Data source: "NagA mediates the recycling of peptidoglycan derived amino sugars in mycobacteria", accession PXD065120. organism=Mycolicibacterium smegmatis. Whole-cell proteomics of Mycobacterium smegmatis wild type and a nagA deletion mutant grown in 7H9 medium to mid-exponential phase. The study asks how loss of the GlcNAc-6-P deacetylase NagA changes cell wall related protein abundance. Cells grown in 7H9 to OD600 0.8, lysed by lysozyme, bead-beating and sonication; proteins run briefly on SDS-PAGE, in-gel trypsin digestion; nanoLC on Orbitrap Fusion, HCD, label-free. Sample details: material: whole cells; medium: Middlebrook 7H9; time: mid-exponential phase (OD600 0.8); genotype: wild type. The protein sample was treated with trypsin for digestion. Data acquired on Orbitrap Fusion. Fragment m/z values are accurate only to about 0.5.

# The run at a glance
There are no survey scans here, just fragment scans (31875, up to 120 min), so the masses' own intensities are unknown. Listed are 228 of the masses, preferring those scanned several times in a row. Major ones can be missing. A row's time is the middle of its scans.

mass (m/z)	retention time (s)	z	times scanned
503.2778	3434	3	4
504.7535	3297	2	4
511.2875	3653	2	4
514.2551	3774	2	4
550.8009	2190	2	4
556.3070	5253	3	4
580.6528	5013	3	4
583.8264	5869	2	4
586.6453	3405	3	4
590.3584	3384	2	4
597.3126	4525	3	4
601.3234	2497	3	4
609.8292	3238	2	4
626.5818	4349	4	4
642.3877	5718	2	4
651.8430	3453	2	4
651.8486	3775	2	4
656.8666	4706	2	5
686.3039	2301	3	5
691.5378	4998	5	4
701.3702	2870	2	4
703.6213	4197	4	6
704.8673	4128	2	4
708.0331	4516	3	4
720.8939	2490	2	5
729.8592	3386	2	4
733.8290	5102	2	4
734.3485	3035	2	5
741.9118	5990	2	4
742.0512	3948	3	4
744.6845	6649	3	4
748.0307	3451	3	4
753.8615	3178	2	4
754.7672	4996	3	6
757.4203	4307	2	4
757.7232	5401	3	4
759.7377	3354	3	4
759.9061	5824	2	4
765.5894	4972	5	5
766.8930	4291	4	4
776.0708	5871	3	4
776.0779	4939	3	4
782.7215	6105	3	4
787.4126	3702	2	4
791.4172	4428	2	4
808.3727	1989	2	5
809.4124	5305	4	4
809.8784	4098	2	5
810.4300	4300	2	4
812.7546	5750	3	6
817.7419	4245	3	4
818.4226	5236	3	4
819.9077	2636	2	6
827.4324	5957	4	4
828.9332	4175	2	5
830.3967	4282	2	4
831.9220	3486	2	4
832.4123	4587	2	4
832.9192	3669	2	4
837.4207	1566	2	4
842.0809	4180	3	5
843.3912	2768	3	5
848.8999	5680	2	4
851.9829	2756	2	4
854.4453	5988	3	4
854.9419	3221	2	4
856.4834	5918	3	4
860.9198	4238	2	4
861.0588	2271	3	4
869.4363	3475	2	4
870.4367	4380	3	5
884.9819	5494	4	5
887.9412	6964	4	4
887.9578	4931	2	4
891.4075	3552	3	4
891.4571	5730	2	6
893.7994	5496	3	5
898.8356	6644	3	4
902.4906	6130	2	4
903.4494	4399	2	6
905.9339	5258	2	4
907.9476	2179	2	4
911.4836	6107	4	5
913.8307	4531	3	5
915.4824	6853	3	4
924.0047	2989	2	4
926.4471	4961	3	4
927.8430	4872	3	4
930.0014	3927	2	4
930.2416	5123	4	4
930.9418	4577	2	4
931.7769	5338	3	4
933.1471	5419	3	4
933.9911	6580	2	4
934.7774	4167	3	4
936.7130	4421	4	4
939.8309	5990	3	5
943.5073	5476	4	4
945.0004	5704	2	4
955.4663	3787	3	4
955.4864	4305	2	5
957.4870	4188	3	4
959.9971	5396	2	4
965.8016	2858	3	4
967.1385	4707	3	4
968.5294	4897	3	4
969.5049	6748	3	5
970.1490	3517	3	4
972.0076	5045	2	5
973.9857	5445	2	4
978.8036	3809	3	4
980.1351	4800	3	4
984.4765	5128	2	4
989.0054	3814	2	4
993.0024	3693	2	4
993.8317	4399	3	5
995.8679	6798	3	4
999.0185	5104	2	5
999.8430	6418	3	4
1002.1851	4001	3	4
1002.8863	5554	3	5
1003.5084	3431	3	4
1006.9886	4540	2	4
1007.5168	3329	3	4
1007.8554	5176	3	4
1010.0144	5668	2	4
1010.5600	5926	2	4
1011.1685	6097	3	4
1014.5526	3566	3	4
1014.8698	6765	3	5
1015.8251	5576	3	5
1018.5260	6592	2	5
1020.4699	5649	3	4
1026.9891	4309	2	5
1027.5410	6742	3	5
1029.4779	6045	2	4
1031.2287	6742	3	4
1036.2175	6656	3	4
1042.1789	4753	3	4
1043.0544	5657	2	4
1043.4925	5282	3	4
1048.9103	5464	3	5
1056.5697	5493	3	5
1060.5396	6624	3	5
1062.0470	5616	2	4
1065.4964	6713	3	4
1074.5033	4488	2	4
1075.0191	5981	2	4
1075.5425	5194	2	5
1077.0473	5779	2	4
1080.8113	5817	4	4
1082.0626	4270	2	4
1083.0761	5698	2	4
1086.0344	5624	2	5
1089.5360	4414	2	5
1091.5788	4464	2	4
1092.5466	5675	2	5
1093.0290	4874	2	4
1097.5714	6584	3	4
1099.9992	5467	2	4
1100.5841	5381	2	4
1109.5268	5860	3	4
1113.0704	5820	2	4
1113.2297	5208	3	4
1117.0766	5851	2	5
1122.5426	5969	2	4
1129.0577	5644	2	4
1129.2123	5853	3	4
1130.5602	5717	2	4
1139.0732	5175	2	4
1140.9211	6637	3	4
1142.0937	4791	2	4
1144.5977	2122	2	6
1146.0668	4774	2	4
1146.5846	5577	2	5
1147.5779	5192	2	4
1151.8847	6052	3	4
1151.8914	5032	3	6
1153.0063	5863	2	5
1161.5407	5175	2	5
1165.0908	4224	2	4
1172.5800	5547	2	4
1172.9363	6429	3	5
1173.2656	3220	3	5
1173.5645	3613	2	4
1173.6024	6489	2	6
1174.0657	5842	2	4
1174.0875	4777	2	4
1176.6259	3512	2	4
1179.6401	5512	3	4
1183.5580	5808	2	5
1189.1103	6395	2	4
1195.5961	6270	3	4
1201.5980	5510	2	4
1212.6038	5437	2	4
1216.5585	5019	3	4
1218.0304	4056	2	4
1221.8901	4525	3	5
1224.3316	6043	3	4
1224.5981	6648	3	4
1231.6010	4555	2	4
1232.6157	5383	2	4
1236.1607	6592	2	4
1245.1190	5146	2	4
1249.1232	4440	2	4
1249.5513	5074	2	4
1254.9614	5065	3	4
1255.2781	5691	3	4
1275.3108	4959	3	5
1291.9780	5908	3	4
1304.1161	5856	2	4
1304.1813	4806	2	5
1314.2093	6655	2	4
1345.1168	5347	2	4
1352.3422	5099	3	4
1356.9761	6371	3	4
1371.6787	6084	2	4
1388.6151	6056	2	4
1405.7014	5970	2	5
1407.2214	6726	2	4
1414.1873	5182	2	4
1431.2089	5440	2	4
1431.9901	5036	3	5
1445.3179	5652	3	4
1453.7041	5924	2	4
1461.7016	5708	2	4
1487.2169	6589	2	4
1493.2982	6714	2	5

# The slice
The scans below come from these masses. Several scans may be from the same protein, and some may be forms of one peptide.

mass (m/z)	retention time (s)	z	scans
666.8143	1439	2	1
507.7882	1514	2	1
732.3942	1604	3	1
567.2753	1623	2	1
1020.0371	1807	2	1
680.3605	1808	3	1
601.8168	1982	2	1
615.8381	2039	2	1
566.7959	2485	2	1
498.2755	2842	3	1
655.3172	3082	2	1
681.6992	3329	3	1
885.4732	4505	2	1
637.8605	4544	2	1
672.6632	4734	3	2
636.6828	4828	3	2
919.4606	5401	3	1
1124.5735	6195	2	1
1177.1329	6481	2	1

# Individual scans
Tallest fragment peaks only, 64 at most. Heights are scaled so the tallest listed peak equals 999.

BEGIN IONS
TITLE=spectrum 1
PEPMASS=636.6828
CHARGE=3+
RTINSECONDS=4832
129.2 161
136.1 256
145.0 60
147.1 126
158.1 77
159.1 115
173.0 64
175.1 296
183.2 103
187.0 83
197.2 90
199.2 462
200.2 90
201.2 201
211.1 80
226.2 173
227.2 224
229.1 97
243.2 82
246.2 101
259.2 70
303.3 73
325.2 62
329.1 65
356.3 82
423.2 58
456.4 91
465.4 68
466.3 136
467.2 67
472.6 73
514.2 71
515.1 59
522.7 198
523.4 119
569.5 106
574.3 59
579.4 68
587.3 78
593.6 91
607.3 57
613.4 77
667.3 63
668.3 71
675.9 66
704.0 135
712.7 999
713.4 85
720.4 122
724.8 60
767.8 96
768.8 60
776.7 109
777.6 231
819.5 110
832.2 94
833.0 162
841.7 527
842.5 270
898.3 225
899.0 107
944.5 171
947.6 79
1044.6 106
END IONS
Leading candidate: LLEEPILRPGSWIGGDR (confidence 0.99)
Protein: Phosphoenolpyruvate carboxylase (ppc, A0QWX4)
Annotated peaks: 712.7 = y(13)(2+) | 841.7 = y(15)(2+) | 199.2 = a(2) | 175.1 = y(1) | 898.3 = y(16)(2+) | 227.2 = b(2) | 944.5 = y(9) | 159.1 = imm(W) | 356.3 = b(3) | 947.6 = b(8)-17 | 158.1 = y(1)-17 | 472.6 = y(9)(2+) | 259.2 = y(5)(2+) | 329.1 = y(3)-18 | 667.3 = a(6) | 607.3 = y(11)(2+)

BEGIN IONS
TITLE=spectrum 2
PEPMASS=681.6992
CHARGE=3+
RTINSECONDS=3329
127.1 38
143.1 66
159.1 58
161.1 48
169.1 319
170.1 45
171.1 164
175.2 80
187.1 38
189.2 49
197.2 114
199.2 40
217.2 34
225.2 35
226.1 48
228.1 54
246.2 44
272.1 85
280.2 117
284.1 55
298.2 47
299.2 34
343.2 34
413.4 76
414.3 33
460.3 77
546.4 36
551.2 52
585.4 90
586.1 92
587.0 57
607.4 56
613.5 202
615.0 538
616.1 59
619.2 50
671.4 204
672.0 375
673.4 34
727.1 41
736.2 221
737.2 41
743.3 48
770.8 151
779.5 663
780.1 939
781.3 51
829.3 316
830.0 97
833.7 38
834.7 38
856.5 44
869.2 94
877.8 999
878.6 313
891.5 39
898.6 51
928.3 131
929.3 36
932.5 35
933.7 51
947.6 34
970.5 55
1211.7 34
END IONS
Leading candidate: TSTPVSEIGALNIGSRPTSR (confidence 0.99)
Protein: Phosphoenolpyruvate carboxylase (ppc, A0QWX4)
Annotated peaks: 877.8 = y(17)(2+) | 779.5 = y(15)(2+) | 615.0 = y(12)(2+) | 829.3 = y(16)(2+) | 736.2 = y(14)(2+) | 171.1 = b(2)-18 | 770.8 = y(15)-18(2+) or y(15)-17(2+) | 928.3 = y(18)(2+) | 586.1 = b(12)(2+) or y(11)(2+) | 585.4 = y(17)(3+) | 272.1 = b(3)-18 | 175.2 = y(1) | 460.3 = y(4) | 970.5 = y(9)-17 | 189.2 = b(2) | 161.1 = a(2) | 856.5 = y(8)-17 | 891.5 = b(18)(2+)

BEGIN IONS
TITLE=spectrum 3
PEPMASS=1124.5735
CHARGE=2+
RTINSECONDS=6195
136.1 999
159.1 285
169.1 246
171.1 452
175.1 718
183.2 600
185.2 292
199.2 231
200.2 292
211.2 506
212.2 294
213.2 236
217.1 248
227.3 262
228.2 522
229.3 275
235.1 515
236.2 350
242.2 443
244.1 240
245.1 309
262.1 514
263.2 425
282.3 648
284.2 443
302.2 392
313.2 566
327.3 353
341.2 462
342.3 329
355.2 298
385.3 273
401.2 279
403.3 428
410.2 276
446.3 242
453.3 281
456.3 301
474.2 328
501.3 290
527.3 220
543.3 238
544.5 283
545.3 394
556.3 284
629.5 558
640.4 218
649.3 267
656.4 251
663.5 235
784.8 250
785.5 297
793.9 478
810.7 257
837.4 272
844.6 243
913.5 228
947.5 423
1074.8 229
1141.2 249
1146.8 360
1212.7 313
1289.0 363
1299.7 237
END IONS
Leading candidate: VAVAASYPEDVAQHFVEFLR (confidence 0.90)
Protein: Decarboxylase (MSMEI_2430, I7FJI8)
Annotated peaks: 136.1 = imm(Y) | 175.1 = y(1) | 313.2 = a(4) | 793.9 = y(13)(2+) | 341.2 = b(4) | 171.1 = b(2) | 242.2 = a(3) | 947.5 = y(7) | 663.5 = y(5)

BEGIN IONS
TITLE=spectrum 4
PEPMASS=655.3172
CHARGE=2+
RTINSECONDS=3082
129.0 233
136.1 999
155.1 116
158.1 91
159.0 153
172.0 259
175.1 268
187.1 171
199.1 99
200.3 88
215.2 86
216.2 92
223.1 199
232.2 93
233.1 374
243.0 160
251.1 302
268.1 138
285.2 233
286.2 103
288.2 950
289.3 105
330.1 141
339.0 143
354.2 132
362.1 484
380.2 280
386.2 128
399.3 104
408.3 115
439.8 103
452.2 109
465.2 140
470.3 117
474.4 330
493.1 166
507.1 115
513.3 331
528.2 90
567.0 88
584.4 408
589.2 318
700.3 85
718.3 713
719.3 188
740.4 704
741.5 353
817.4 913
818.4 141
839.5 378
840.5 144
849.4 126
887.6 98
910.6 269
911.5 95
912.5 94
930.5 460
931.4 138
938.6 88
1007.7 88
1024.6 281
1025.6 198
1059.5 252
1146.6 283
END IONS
Leading candidate: YSELVEDADLR (confidence 0.99)
Protein: Phosphoenolpyruvate carboxylase (ppc, A0QWX4)
Annotated peaks: 288.2 = y(2) | 817.4 = y(7) | 718.3 = y(6) | 362.1 = b(3)-18 | 930.5 = y(8) | 233.1 = b(2)-18 | 474.4 = y(4) | 589.2 = y(5) | 251.1 = b(2) | 1146.6 = y(10) | 380.2 = b(3) | 175.1 = y(1) | 1059.5 = y(9) | 223.1 = a(2) | 719.3 = y(6)+i | 493.1 = b(4) | 465.2 = a(4) | 931.4 = y(8)+i | 386.2 = y(3)-17 | 158.1 = y(1)-17

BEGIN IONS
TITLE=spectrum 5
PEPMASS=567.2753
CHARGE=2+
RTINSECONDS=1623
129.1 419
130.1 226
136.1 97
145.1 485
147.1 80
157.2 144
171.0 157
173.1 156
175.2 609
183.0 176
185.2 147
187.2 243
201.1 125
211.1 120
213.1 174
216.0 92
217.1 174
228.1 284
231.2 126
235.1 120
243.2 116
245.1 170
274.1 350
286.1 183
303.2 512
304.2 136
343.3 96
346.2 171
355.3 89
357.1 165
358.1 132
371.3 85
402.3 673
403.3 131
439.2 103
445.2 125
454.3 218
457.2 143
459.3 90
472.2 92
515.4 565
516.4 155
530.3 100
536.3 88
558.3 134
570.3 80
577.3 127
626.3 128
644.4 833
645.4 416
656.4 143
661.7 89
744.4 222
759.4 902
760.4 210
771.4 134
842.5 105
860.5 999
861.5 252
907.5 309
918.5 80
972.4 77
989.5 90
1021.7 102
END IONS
Leading candidate: SGETDELVQR (confidence 0.99)
Protein: Phosphoenolpyruvate carboxylase (ppc, A0QWX4)
Annotated peaks: 860.5 = y(7) | 759.4 = y(6) | 644.4 = y(5) | 402.3 = y(3) | 175.2 = y(1) | 515.4 = y(4) | 303.2 = y(2) | 145.1 = b(2) | 645.4 = y(5)+i | 274.1 = b(3) | 861.5 = y(7)+i | 760.4 = y(6)+i | 286.1 = y(2)-17 | 357.1 = b(4)-18 | 516.4 = y(4)+i | 157.2 = y(1)-18 | 558.3 = precursor-18(2+) | 403.3 = y(3)+i | 842.5 = y(7)-18 | 472.2 = b(5)-18 | 989.5 = y(8) | 972.4 = y(8)-17

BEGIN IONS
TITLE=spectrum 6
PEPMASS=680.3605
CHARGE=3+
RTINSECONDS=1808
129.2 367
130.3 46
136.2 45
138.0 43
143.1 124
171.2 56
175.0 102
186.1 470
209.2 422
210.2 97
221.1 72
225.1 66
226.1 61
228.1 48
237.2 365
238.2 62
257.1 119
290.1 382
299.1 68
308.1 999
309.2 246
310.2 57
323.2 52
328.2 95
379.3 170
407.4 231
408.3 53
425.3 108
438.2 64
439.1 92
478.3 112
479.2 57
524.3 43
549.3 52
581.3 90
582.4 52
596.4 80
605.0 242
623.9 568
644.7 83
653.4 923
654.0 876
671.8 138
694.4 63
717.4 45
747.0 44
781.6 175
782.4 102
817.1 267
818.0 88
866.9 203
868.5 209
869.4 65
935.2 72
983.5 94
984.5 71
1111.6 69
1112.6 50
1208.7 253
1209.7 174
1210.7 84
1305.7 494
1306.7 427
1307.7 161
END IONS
Leading candidate: AVHVAAGKPPQDSSLAATYR (confidence 0.99)
Protein: Phosphoenolpyruvate carboxylase (ppc, A0QWX4)
Annotated peaks: 308.1 = b(3) | 653.4 = y(12)(2+) | 623.9 = y(18)(3+) | 1305.7 = y(12) | 1306.7 = y(12)+i | 290.1 = b(3)-18 | 817.1 = y(16)(2+) | 1208.7 = y(11) | 605.0 = y(11)(2+) | 407.4 = b(4) | 868.5 = y(8) | 866.9 = y(17)(2+) | 781.6 = y(7) or y(15)(2+) | 1209.7 = y(11)+i | 379.3 = a(4) | 478.3 = b(5) | 175.0 = y(1) | 983.5 = y(9) | 581.3 = y(5) | 935.2 = y(18)(2+) | 1111.6 = y(10) | 869.4 = y(8)+i | 694.4 = y(6) | 171.2 = b(2) | 408.3 = b(4)+i | 549.3 = b(6) | 1112.6 = y(10)+i | 136.2 = imm(Y)

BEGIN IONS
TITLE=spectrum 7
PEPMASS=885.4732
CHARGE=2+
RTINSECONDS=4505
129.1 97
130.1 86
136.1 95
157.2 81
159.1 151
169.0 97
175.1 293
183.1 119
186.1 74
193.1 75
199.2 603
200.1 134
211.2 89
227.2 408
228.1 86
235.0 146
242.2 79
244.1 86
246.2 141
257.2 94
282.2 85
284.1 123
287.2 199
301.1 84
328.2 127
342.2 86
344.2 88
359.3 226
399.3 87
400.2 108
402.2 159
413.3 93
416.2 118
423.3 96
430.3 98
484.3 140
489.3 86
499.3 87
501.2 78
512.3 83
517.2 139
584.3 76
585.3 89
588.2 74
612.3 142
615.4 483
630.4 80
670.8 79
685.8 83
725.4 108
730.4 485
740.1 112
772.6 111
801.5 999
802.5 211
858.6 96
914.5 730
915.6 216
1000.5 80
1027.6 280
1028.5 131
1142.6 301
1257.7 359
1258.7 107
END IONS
Leading candidate: LITGQDDLLADNAALAR (confidence 0.99)
Protein: Phosphoenolpyruvate carboxylase (ppc, A0QWX4)
Annotated peaks: 801.5 = y(8) | 914.5 = y(9) | 199.2 = a(2) | 730.4 = y(7) | 615.4 = y(6) | 227.2 = b(2) | 1257.7 = y(12) | 1142.6 = y(11) | 175.1 = y(1) | 1027.6 = y(10) | 359.3 = y(3) | 915.6 = y(9)+i | 802.5 = y(8)+i | 246.2 = y(2) | 484.3 = y(5)-17 | 1028.5 = y(10)+i | 328.2 = b(3) | 772.6 = y(15)(2+) | 725.4 = b(7)-18 | 1258.7 = y(12)+i | 430.3 = y(4) | 413.3 = y(4)-17 | 342.2 = y(3)-17 | 157.2 = y(1)-18 | 501.2 = y(5)

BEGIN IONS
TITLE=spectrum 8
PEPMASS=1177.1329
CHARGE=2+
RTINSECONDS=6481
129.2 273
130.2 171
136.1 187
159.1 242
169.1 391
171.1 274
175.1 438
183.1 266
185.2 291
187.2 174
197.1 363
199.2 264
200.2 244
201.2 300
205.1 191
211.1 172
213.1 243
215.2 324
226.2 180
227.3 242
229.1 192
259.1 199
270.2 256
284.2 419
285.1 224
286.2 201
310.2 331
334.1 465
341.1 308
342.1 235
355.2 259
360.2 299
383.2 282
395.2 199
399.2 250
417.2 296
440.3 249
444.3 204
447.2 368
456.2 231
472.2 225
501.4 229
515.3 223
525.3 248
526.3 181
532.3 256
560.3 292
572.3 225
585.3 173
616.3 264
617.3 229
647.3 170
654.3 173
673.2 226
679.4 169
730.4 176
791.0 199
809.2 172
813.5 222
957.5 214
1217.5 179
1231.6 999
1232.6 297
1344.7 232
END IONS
Leading candidate: GM(ox)ELLGPVPVLPGLGTLFEGGRQ (confidence 0.90)
Protein: Decarboxylase (MSMEI_2430, I7FJI8)
Annotated peaks: 1231.6 = y(12) | 334.1 = b(3) | 447.2 = b(4) | 360.2 = y(3) | 1232.6 = y(12)+i | 417.2 = y(4) | 560.3 = b(5) | 129.2 = y(1)-18 | 616.3 = y(12)(2+) | 532.3 = a(5) | 399.2 = y(4)-18 | 1344.7 = y(13) | 617.3 = b(6) | 813.5 = b(8) | 205.1 = b(2)

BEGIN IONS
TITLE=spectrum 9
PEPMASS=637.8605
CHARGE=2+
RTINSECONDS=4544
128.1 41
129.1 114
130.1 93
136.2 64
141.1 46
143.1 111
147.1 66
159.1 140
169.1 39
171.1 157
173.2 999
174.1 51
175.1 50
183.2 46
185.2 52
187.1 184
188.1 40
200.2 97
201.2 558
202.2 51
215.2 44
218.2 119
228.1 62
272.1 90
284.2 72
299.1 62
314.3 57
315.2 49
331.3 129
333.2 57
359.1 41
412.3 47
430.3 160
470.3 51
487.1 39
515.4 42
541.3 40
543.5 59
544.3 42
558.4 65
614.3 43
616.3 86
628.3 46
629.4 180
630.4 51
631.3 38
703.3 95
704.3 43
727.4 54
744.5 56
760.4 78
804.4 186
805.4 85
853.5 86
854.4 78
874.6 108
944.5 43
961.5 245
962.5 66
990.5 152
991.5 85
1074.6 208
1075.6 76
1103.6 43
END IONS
Leading candidate: TVLSNMAQVLAK (confidence 0.99)
Protein: Phosphoenolpyruvate carboxylase (ppc, A0QWX4)
Annotated peaks: 173.2 = a(2) | 201.2 = b(2) | 961.5 = y(9) | 1074.6 = y(10) | 629.4 = y(6) | 430.3 = y(4) | 331.3 = y(3) | 218.2 = y(2) | 129.1 = y(1)-18 | 874.6 = y(8) | 200.2 = y(2)-18 | 760.4 = y(7) | 1075.6 = y(10)+i | 147.1 = y(1) | 962.5 = y(9)+i | 558.4 = y(5) | 630.4 = y(6)+i | 412.3 = y(4)-18 | 628.3 = b(6)-18 | 183.2 = b(2)-18 | 515.4 = b(5) | 541.3 = y(5)-17

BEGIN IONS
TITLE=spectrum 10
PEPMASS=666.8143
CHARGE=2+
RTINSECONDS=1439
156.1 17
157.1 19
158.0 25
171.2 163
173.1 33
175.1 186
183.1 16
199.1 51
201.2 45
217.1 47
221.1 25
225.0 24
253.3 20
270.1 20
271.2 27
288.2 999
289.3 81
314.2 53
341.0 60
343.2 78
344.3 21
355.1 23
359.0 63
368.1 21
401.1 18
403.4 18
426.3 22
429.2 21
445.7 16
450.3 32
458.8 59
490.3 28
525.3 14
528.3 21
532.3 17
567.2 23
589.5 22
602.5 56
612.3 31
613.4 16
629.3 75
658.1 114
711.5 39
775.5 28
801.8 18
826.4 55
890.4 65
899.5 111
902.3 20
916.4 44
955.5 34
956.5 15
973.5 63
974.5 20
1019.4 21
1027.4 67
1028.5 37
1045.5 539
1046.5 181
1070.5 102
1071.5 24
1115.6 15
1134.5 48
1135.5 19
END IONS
Leading candidate: EASEPMREDIR (confidence 0.99)
Protein: Phosphoenolpyruvate carboxylase (ppc, A0QWX4)
Annotated peaks: 288.2 = y(2) | 1045.5 = y(8) | 175.1 = y(1) | 1046.5 = y(8)+i | 658.1 = precursor-18(2+) | 899.5 = y(7)-17 | 458.8 = y(7)(2+) | 201.2 = b(2) | 916.4 = y(7) | 173.1 = a(2) | 271.2 = y(2)-17 | 158.0 = y(1)-17 | 532.3 = y(4) | 183.1 = b(2)-18

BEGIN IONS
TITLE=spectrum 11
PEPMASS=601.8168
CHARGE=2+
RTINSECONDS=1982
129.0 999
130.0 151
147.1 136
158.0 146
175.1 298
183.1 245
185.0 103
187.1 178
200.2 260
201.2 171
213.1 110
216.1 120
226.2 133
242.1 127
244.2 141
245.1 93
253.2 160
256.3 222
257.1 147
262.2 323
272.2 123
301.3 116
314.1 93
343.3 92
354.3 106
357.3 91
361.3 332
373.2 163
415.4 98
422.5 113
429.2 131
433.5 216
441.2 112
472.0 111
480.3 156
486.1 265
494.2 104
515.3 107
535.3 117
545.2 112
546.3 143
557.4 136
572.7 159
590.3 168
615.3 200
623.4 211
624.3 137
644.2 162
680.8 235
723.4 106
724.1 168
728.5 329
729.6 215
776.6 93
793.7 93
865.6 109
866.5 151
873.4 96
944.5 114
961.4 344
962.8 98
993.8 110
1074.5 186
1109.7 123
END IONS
Leading candidate: KLDAADLDVDK (confidence 0.99)
Protein: Phosphoenolpyruvate carboxylase (ppc, A0QWX4)
Annotated peaks: 129.0 = y(1)-18 | 961.4 = y(9) | 361.3 = y(3) | 262.2 = y(2) | 1074.5 = y(10) | 244.2 = y(2)-18 | 147.1 = y(1) | 242.1 = b(2) | 357.3 = b(3)

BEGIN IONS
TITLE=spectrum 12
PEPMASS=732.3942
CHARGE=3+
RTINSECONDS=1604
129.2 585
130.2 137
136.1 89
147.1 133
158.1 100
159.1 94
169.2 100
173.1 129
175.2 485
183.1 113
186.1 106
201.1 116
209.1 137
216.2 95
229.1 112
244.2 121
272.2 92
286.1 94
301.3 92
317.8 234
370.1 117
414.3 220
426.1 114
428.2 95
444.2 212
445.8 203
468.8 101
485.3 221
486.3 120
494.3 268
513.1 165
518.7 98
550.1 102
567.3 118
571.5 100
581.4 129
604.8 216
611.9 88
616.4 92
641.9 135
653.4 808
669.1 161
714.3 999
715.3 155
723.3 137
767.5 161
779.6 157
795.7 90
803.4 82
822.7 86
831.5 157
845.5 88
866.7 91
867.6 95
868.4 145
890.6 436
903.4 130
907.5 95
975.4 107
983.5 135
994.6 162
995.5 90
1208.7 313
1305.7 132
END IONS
Against scan 6, this peptide measures about 156.10 Da heavier. Recurring here: that scan's y(5), y(8), y(9), y(11), y(11)(2+), y(12), y(12)(2+) and y(17)(2+).
Leading candidate: RAVHVAAGKPPQDSSLAATYR (confidence 0.90)
Protein: Phosphoenolpyruvate carboxylase (ppc, A0QWX4)
Annotated peaks: 653.4 = y(12)(2+) | 129.2 = a(1) | 175.2 = y(1) | 890.6 = b(9) | 1208.7 = y(11) | 494.3 = b(10)(2+) | 317.8 = b(6)(2+) | 604.8 = y(11)(2+) | 445.8 = b(9)(2+) | 868.4 = y(8) | 983.5 = y(9) | 1305.7 = y(12) | 581.4 = y(5) | 158.1 = y(1)-17 | 616.4 = b(6)-18 | 866.7 = y(17)(2+) | 136.1 = imm(Y)

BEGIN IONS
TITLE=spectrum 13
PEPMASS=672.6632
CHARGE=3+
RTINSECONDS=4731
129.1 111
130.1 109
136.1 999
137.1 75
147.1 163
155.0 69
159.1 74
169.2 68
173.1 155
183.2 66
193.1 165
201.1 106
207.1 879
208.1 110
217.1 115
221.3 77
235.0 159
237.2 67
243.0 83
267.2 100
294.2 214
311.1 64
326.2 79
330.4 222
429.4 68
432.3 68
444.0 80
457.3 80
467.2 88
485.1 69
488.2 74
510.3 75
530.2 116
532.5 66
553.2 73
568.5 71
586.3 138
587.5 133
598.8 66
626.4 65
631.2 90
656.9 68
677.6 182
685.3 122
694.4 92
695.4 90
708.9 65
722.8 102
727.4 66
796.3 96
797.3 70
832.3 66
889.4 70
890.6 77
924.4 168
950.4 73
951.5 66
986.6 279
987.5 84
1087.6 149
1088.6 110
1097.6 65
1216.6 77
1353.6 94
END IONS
Leading candidate: AYSELVHETPGFVEYFK (confidence 0.99)
Protein: Phosphoenolpyruvate carboxylase (ppc, A0QWX4)
Annotated peaks: 136.1 = imm(Y) | 207.1 = a(2) | 986.6 = y(8) | 294.2 = y(2) or a(3) | 677.6 = y(11)(2+) | 147.1 = y(1) | 235.0 = b(2) | 1087.6 = y(9) | 586.3 = y(4) | 685.3 = y(5) | 217.1 = b(2)-18 | 129.1 = y(1)-18 | 1088.6 = y(9)+i | 1353.6 = y(11) | 987.5 = y(8)+i | 457.3 = y(3) | 1216.6 = y(10) | 889.4 = y(7) | 832.3 = y(6)

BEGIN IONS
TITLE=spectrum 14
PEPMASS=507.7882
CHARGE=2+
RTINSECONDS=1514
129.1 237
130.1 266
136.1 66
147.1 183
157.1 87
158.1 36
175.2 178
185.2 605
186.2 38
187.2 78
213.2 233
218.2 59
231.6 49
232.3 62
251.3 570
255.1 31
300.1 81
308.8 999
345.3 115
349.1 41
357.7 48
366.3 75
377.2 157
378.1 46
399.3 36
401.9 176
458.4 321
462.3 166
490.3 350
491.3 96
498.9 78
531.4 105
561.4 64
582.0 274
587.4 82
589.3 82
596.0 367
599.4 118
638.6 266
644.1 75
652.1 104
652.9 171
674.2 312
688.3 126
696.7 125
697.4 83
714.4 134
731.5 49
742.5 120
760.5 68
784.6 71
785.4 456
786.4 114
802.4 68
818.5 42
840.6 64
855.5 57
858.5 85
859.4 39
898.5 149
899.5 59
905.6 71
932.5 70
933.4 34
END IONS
Leading candidate: VLADDRLGR (confidence 0.99)
Protein: Phosphoenolpyruvate carboxylase (ppc, A0QWX4)
Annotated peaks: 308.8 = y(5)(2+) | 185.2 = a(2) | 251.3 = y(4)(2+) | 785.4 = y(7)-17 | 458.4 = y(8)(2+) | 213.2 = b(2) | 175.2 = y(1) | 401.9 = y(7)(2+) | 898.5 = y(8)-17 | 714.4 = y(6)-17 | 599.4 = y(5)-17 | 345.3 = y(3) | 786.4 = y(7)-17+i | 157.1 = y(1)-18 | 498.9 = precursor-18(2+) | 366.3 = y(6)(2+) | 802.4 = y(7) | 840.6 = b(8) | 232.3 = y(2) | 899.5 = y(8)-17+i | 731.5 = y(6) | 399.3 = b(4)

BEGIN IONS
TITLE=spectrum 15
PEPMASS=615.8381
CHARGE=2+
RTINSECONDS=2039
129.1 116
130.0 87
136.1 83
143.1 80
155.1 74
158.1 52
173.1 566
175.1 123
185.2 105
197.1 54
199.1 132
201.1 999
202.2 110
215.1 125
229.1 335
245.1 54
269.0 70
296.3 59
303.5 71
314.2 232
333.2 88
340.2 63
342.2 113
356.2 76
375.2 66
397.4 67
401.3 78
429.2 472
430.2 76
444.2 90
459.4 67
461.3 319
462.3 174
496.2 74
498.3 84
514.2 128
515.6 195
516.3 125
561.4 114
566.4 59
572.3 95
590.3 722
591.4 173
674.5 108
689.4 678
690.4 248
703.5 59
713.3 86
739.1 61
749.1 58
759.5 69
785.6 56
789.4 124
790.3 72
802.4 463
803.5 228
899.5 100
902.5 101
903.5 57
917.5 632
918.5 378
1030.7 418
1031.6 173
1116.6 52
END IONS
Leading candidate: AELDLVESARK (confidence 0.99)
Protein: Phosphoenolpyruvate carboxylase (ppc, A0QWX4)
Annotated peaks: 201.1 = b(2) | 590.3 = y(5) | 689.4 = y(6) | 917.5 = y(8) | 173.1 = a(2) | 429.2 = b(4) | 802.4 = y(7) | 1030.7 = y(9) | 918.5 = y(8)+i | 461.3 = y(4) | 690.4 = y(6)+i | 314.2 = b(3) | 803.5 = y(7)+i | 1031.6 = y(9)+i | 591.4 = y(5)+i | 129.1 = y(1)-18 | 899.5 = y(8)-18 | 572.3 = y(5)-18 | 444.2 = y(4)-17 | 401.3 = a(4) | 356.2 = y(3)-18 | 430.2 = b(4)+i | 459.4 = y(8)(2+) | 296.3 = b(3)-18 | 785.6 = y(7)-17

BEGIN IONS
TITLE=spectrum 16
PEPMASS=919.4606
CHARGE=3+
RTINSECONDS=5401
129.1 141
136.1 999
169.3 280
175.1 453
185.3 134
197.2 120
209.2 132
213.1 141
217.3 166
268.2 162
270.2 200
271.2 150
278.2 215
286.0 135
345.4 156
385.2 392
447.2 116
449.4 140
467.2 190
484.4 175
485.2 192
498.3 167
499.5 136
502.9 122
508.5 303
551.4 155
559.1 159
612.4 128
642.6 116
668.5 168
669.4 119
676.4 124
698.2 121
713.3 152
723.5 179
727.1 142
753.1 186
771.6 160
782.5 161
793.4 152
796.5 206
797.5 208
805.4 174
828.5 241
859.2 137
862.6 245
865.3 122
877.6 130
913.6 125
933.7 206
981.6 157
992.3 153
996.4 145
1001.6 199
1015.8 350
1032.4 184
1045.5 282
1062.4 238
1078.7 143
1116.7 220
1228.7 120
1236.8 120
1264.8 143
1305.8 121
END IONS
Leading candidate: SEIDRSELADMFSGVDAHQAIPVIR (confidence 0.99)
Protein: Phosphoenolpyruvate carboxylase (ppc, A0QWX4)
Annotated peaks: 175.1 = y(1) | 1116.7 = b(10) | 796.5 = y(7) | 933.7 = y(8) | 1001.6 = b(9) | 484.4 = y(4) | 668.5 = y(6) | 217.3 = b(2) | 771.6 = y(21)(3+) | 559.1 = b(10)(2+) | 1078.7 = y(20)(2+) | 502.9 = y(9)(2+) | 698.2 = b(12)(2+)

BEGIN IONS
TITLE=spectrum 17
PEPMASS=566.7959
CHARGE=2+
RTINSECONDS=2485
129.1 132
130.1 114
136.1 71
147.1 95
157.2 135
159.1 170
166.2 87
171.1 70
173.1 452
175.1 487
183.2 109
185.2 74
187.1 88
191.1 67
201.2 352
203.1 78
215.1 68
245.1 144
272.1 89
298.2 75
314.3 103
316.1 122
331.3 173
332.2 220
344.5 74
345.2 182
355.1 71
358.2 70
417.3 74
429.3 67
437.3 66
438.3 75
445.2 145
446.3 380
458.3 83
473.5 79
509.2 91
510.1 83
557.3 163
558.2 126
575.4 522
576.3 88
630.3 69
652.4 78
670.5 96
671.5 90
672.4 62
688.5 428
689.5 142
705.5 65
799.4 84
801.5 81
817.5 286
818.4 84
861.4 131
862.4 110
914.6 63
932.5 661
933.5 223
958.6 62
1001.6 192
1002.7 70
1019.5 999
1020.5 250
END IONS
Leading candidate: ISDEIETGLR (confidence 0.99)
Protein: Phosphoenolpyruvate carboxylase (ppc, A0QWX4)
Annotated peaks: 1019.5 = y(9) | 932.5 = y(8) | 575.4 = y(5) | 175.1 = y(1) | 173.1 = a(2) | 688.5 = y(6) | 446.3 = y(4) | 201.2 = b(2) | 817.5 = y(7) | 1020.5 = y(9)+i | 933.5 = y(8)+i | 345.2 = y(3) | 557.3 = y(5)-18 | 445.2 = b(4) | 689.5 = y(6)+i | 157.2 = y(1)-18 | 316.1 = b(3) | 183.2 = b(2)-18 | 576.3 = y(5)+i | 799.4 = y(7)-18 | 818.4 = y(7)+i | 298.2 = b(3)-18 | 417.3 = a(4) | 429.3 = y(4)-17 | 914.6 = y(8)-18 | 958.6 = b(9)

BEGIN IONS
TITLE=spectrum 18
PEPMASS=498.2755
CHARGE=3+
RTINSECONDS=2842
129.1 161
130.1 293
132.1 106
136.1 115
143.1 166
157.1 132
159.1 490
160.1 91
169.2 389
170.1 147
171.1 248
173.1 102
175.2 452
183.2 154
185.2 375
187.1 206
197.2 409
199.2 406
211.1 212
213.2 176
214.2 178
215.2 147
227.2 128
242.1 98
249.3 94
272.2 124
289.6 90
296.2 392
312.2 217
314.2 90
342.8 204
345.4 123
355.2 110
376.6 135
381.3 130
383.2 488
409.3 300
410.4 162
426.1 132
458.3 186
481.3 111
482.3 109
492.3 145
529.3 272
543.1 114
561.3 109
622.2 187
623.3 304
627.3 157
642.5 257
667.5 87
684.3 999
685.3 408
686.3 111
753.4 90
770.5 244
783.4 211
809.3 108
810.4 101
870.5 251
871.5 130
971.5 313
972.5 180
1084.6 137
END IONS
Leading candidate: LPVVITSVGEDAHR (confidence 0.99)
Protein: Decarboxylase (MSMEI_2430, I7FJI8)
Annotated peaks: 684.3 = y(6) | 383.2 = y(3) | 175.2 = y(1) | 685.3 = y(6)+i | 971.5 = y(9) | 623.3 = b(6) | 409.3 = b(4) | 870.5 = y(8) | 312.2 = y(2) | 211.1 = b(2) | 783.4 = y(7) | 342.8 = y(6)(2+) | 972.5 = y(9)+i | 627.3 = y(5) | 492.3 = precursor-18(3+) | 1084.6 = y(10) | 871.5 = y(8)+i | 381.3 = a(4) | 543.1 = y(10)(2+) | 314.2 = y(5)(2+)

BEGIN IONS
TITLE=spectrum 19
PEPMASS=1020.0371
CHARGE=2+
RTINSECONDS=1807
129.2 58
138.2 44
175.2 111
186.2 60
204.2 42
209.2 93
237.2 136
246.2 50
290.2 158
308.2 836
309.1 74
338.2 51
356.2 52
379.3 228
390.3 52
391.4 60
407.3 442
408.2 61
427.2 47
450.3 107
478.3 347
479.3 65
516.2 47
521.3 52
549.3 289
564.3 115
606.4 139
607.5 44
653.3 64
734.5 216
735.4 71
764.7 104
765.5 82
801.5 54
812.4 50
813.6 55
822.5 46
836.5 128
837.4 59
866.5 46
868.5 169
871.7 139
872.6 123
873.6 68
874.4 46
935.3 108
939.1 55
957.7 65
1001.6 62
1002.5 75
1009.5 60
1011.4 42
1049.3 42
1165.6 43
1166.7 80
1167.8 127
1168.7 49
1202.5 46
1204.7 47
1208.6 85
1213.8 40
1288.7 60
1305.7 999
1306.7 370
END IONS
The same neutral mass as scan 6, in a different charge state and at about the same time. Shared peaks include that scan's b(6), y(1), y(8), y(11), y(12), y(12)(2+), y(17)(2+) and y(18)(2+).
Leading candidate: AVHVAAGKPPQDSSLAATYR (confidence 0.99)
Protein: Phosphoenolpyruvate carboxylase (ppc, A0QWX4)
Annotated peaks: 1305.7 = y(12) | 308.2 = b(3) | 407.3 = b(4) | 1306.7 = y(12)+i | 478.3 = b(5) | 549.3 = b(6) | 379.3 = a(4) | 734.5 = b(8) | 868.5 = y(8) | 290.2 = b(3)-18 | 606.4 = b(7) | 564.3 = y(5)-17 | 175.2 = y(1) | 935.3 = y(18)(2+) | 450.3 = a(5) | 1208.6 = y(11) | 735.4 = b(8)+i | 479.3 = b(5)+i | 653.3 = y(12)(2+) | 408.2 = b(4)+i | 1288.7 = y(12)-17 | 813.6 = b(9)-18 | 521.3 = a(6) | 390.3 = b(4)-17 | 338.2 = y(2) | 866.5 = y(17)(2+) | 607.5 = b(7)+i

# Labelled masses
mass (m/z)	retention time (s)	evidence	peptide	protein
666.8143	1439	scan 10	EASEPMREDIR	ppc
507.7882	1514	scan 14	VLADDRLGR	ppc
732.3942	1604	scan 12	RAVHVAAGKPPQDSSLAATYR	ppc
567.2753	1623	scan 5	SGETDELVQR	ppc
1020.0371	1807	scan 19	AVHVAAGKPPQDSSLAATYR	ppc
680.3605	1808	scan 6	AVHVAAGKPPQDSSLAATYR	ppc
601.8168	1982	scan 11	KLDAADLDVDK	ppc
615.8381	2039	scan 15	AELDLVESARK	ppc
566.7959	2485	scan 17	ISDEIETGLR	ppc
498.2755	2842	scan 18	LPVVITSVGEDAHR	Decarboxylase (I7FJI8)
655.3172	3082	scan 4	YSELVEDADLR	ppc
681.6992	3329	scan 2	TSTPVSEIGALNIGSRPTSR	ppc
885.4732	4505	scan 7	LITGQDDLLADNAALAR	ppc
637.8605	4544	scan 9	TVLSNMAQVLAK	ppc
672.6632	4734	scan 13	AYSELVHETPGFVEYFK	ppc
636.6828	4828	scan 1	LLEEPILRPGSWIGGDR	ppc
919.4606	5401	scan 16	SEIDRSELADMFSGVDAHQAIPVIR	ppc
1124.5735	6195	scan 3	VAVAASYPEDVAQHFVEFLR	Decarboxylase (I7FJI8)
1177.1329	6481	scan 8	GM(ox)ELLGPVPVLPGLGTLFEGGRQ	Decarboxylase (I7FJI8)

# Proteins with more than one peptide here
- Scans 1, 2, 4, 5, 6, 7, 9, 10, 11, 12, 13, 14, 15, 16, 17 and 19: 15 peptides of Phosphoenolpyruvate carboxylase (ppc, A0QWX4). These scans cover residues 23-33, 68-92, 113-144, 221-230, 260-276, 401-409, 607-617, 717-753, 816-827, 836-846, 866-882 and 907-916 of its 933 residues.
- Scans 3, 8 and 18: 3 peptides of Decarboxylase (MSMEI_2430, I7FJI8). These scans cover residues 30-43, 121-140 and 218-240 of its 240 residues.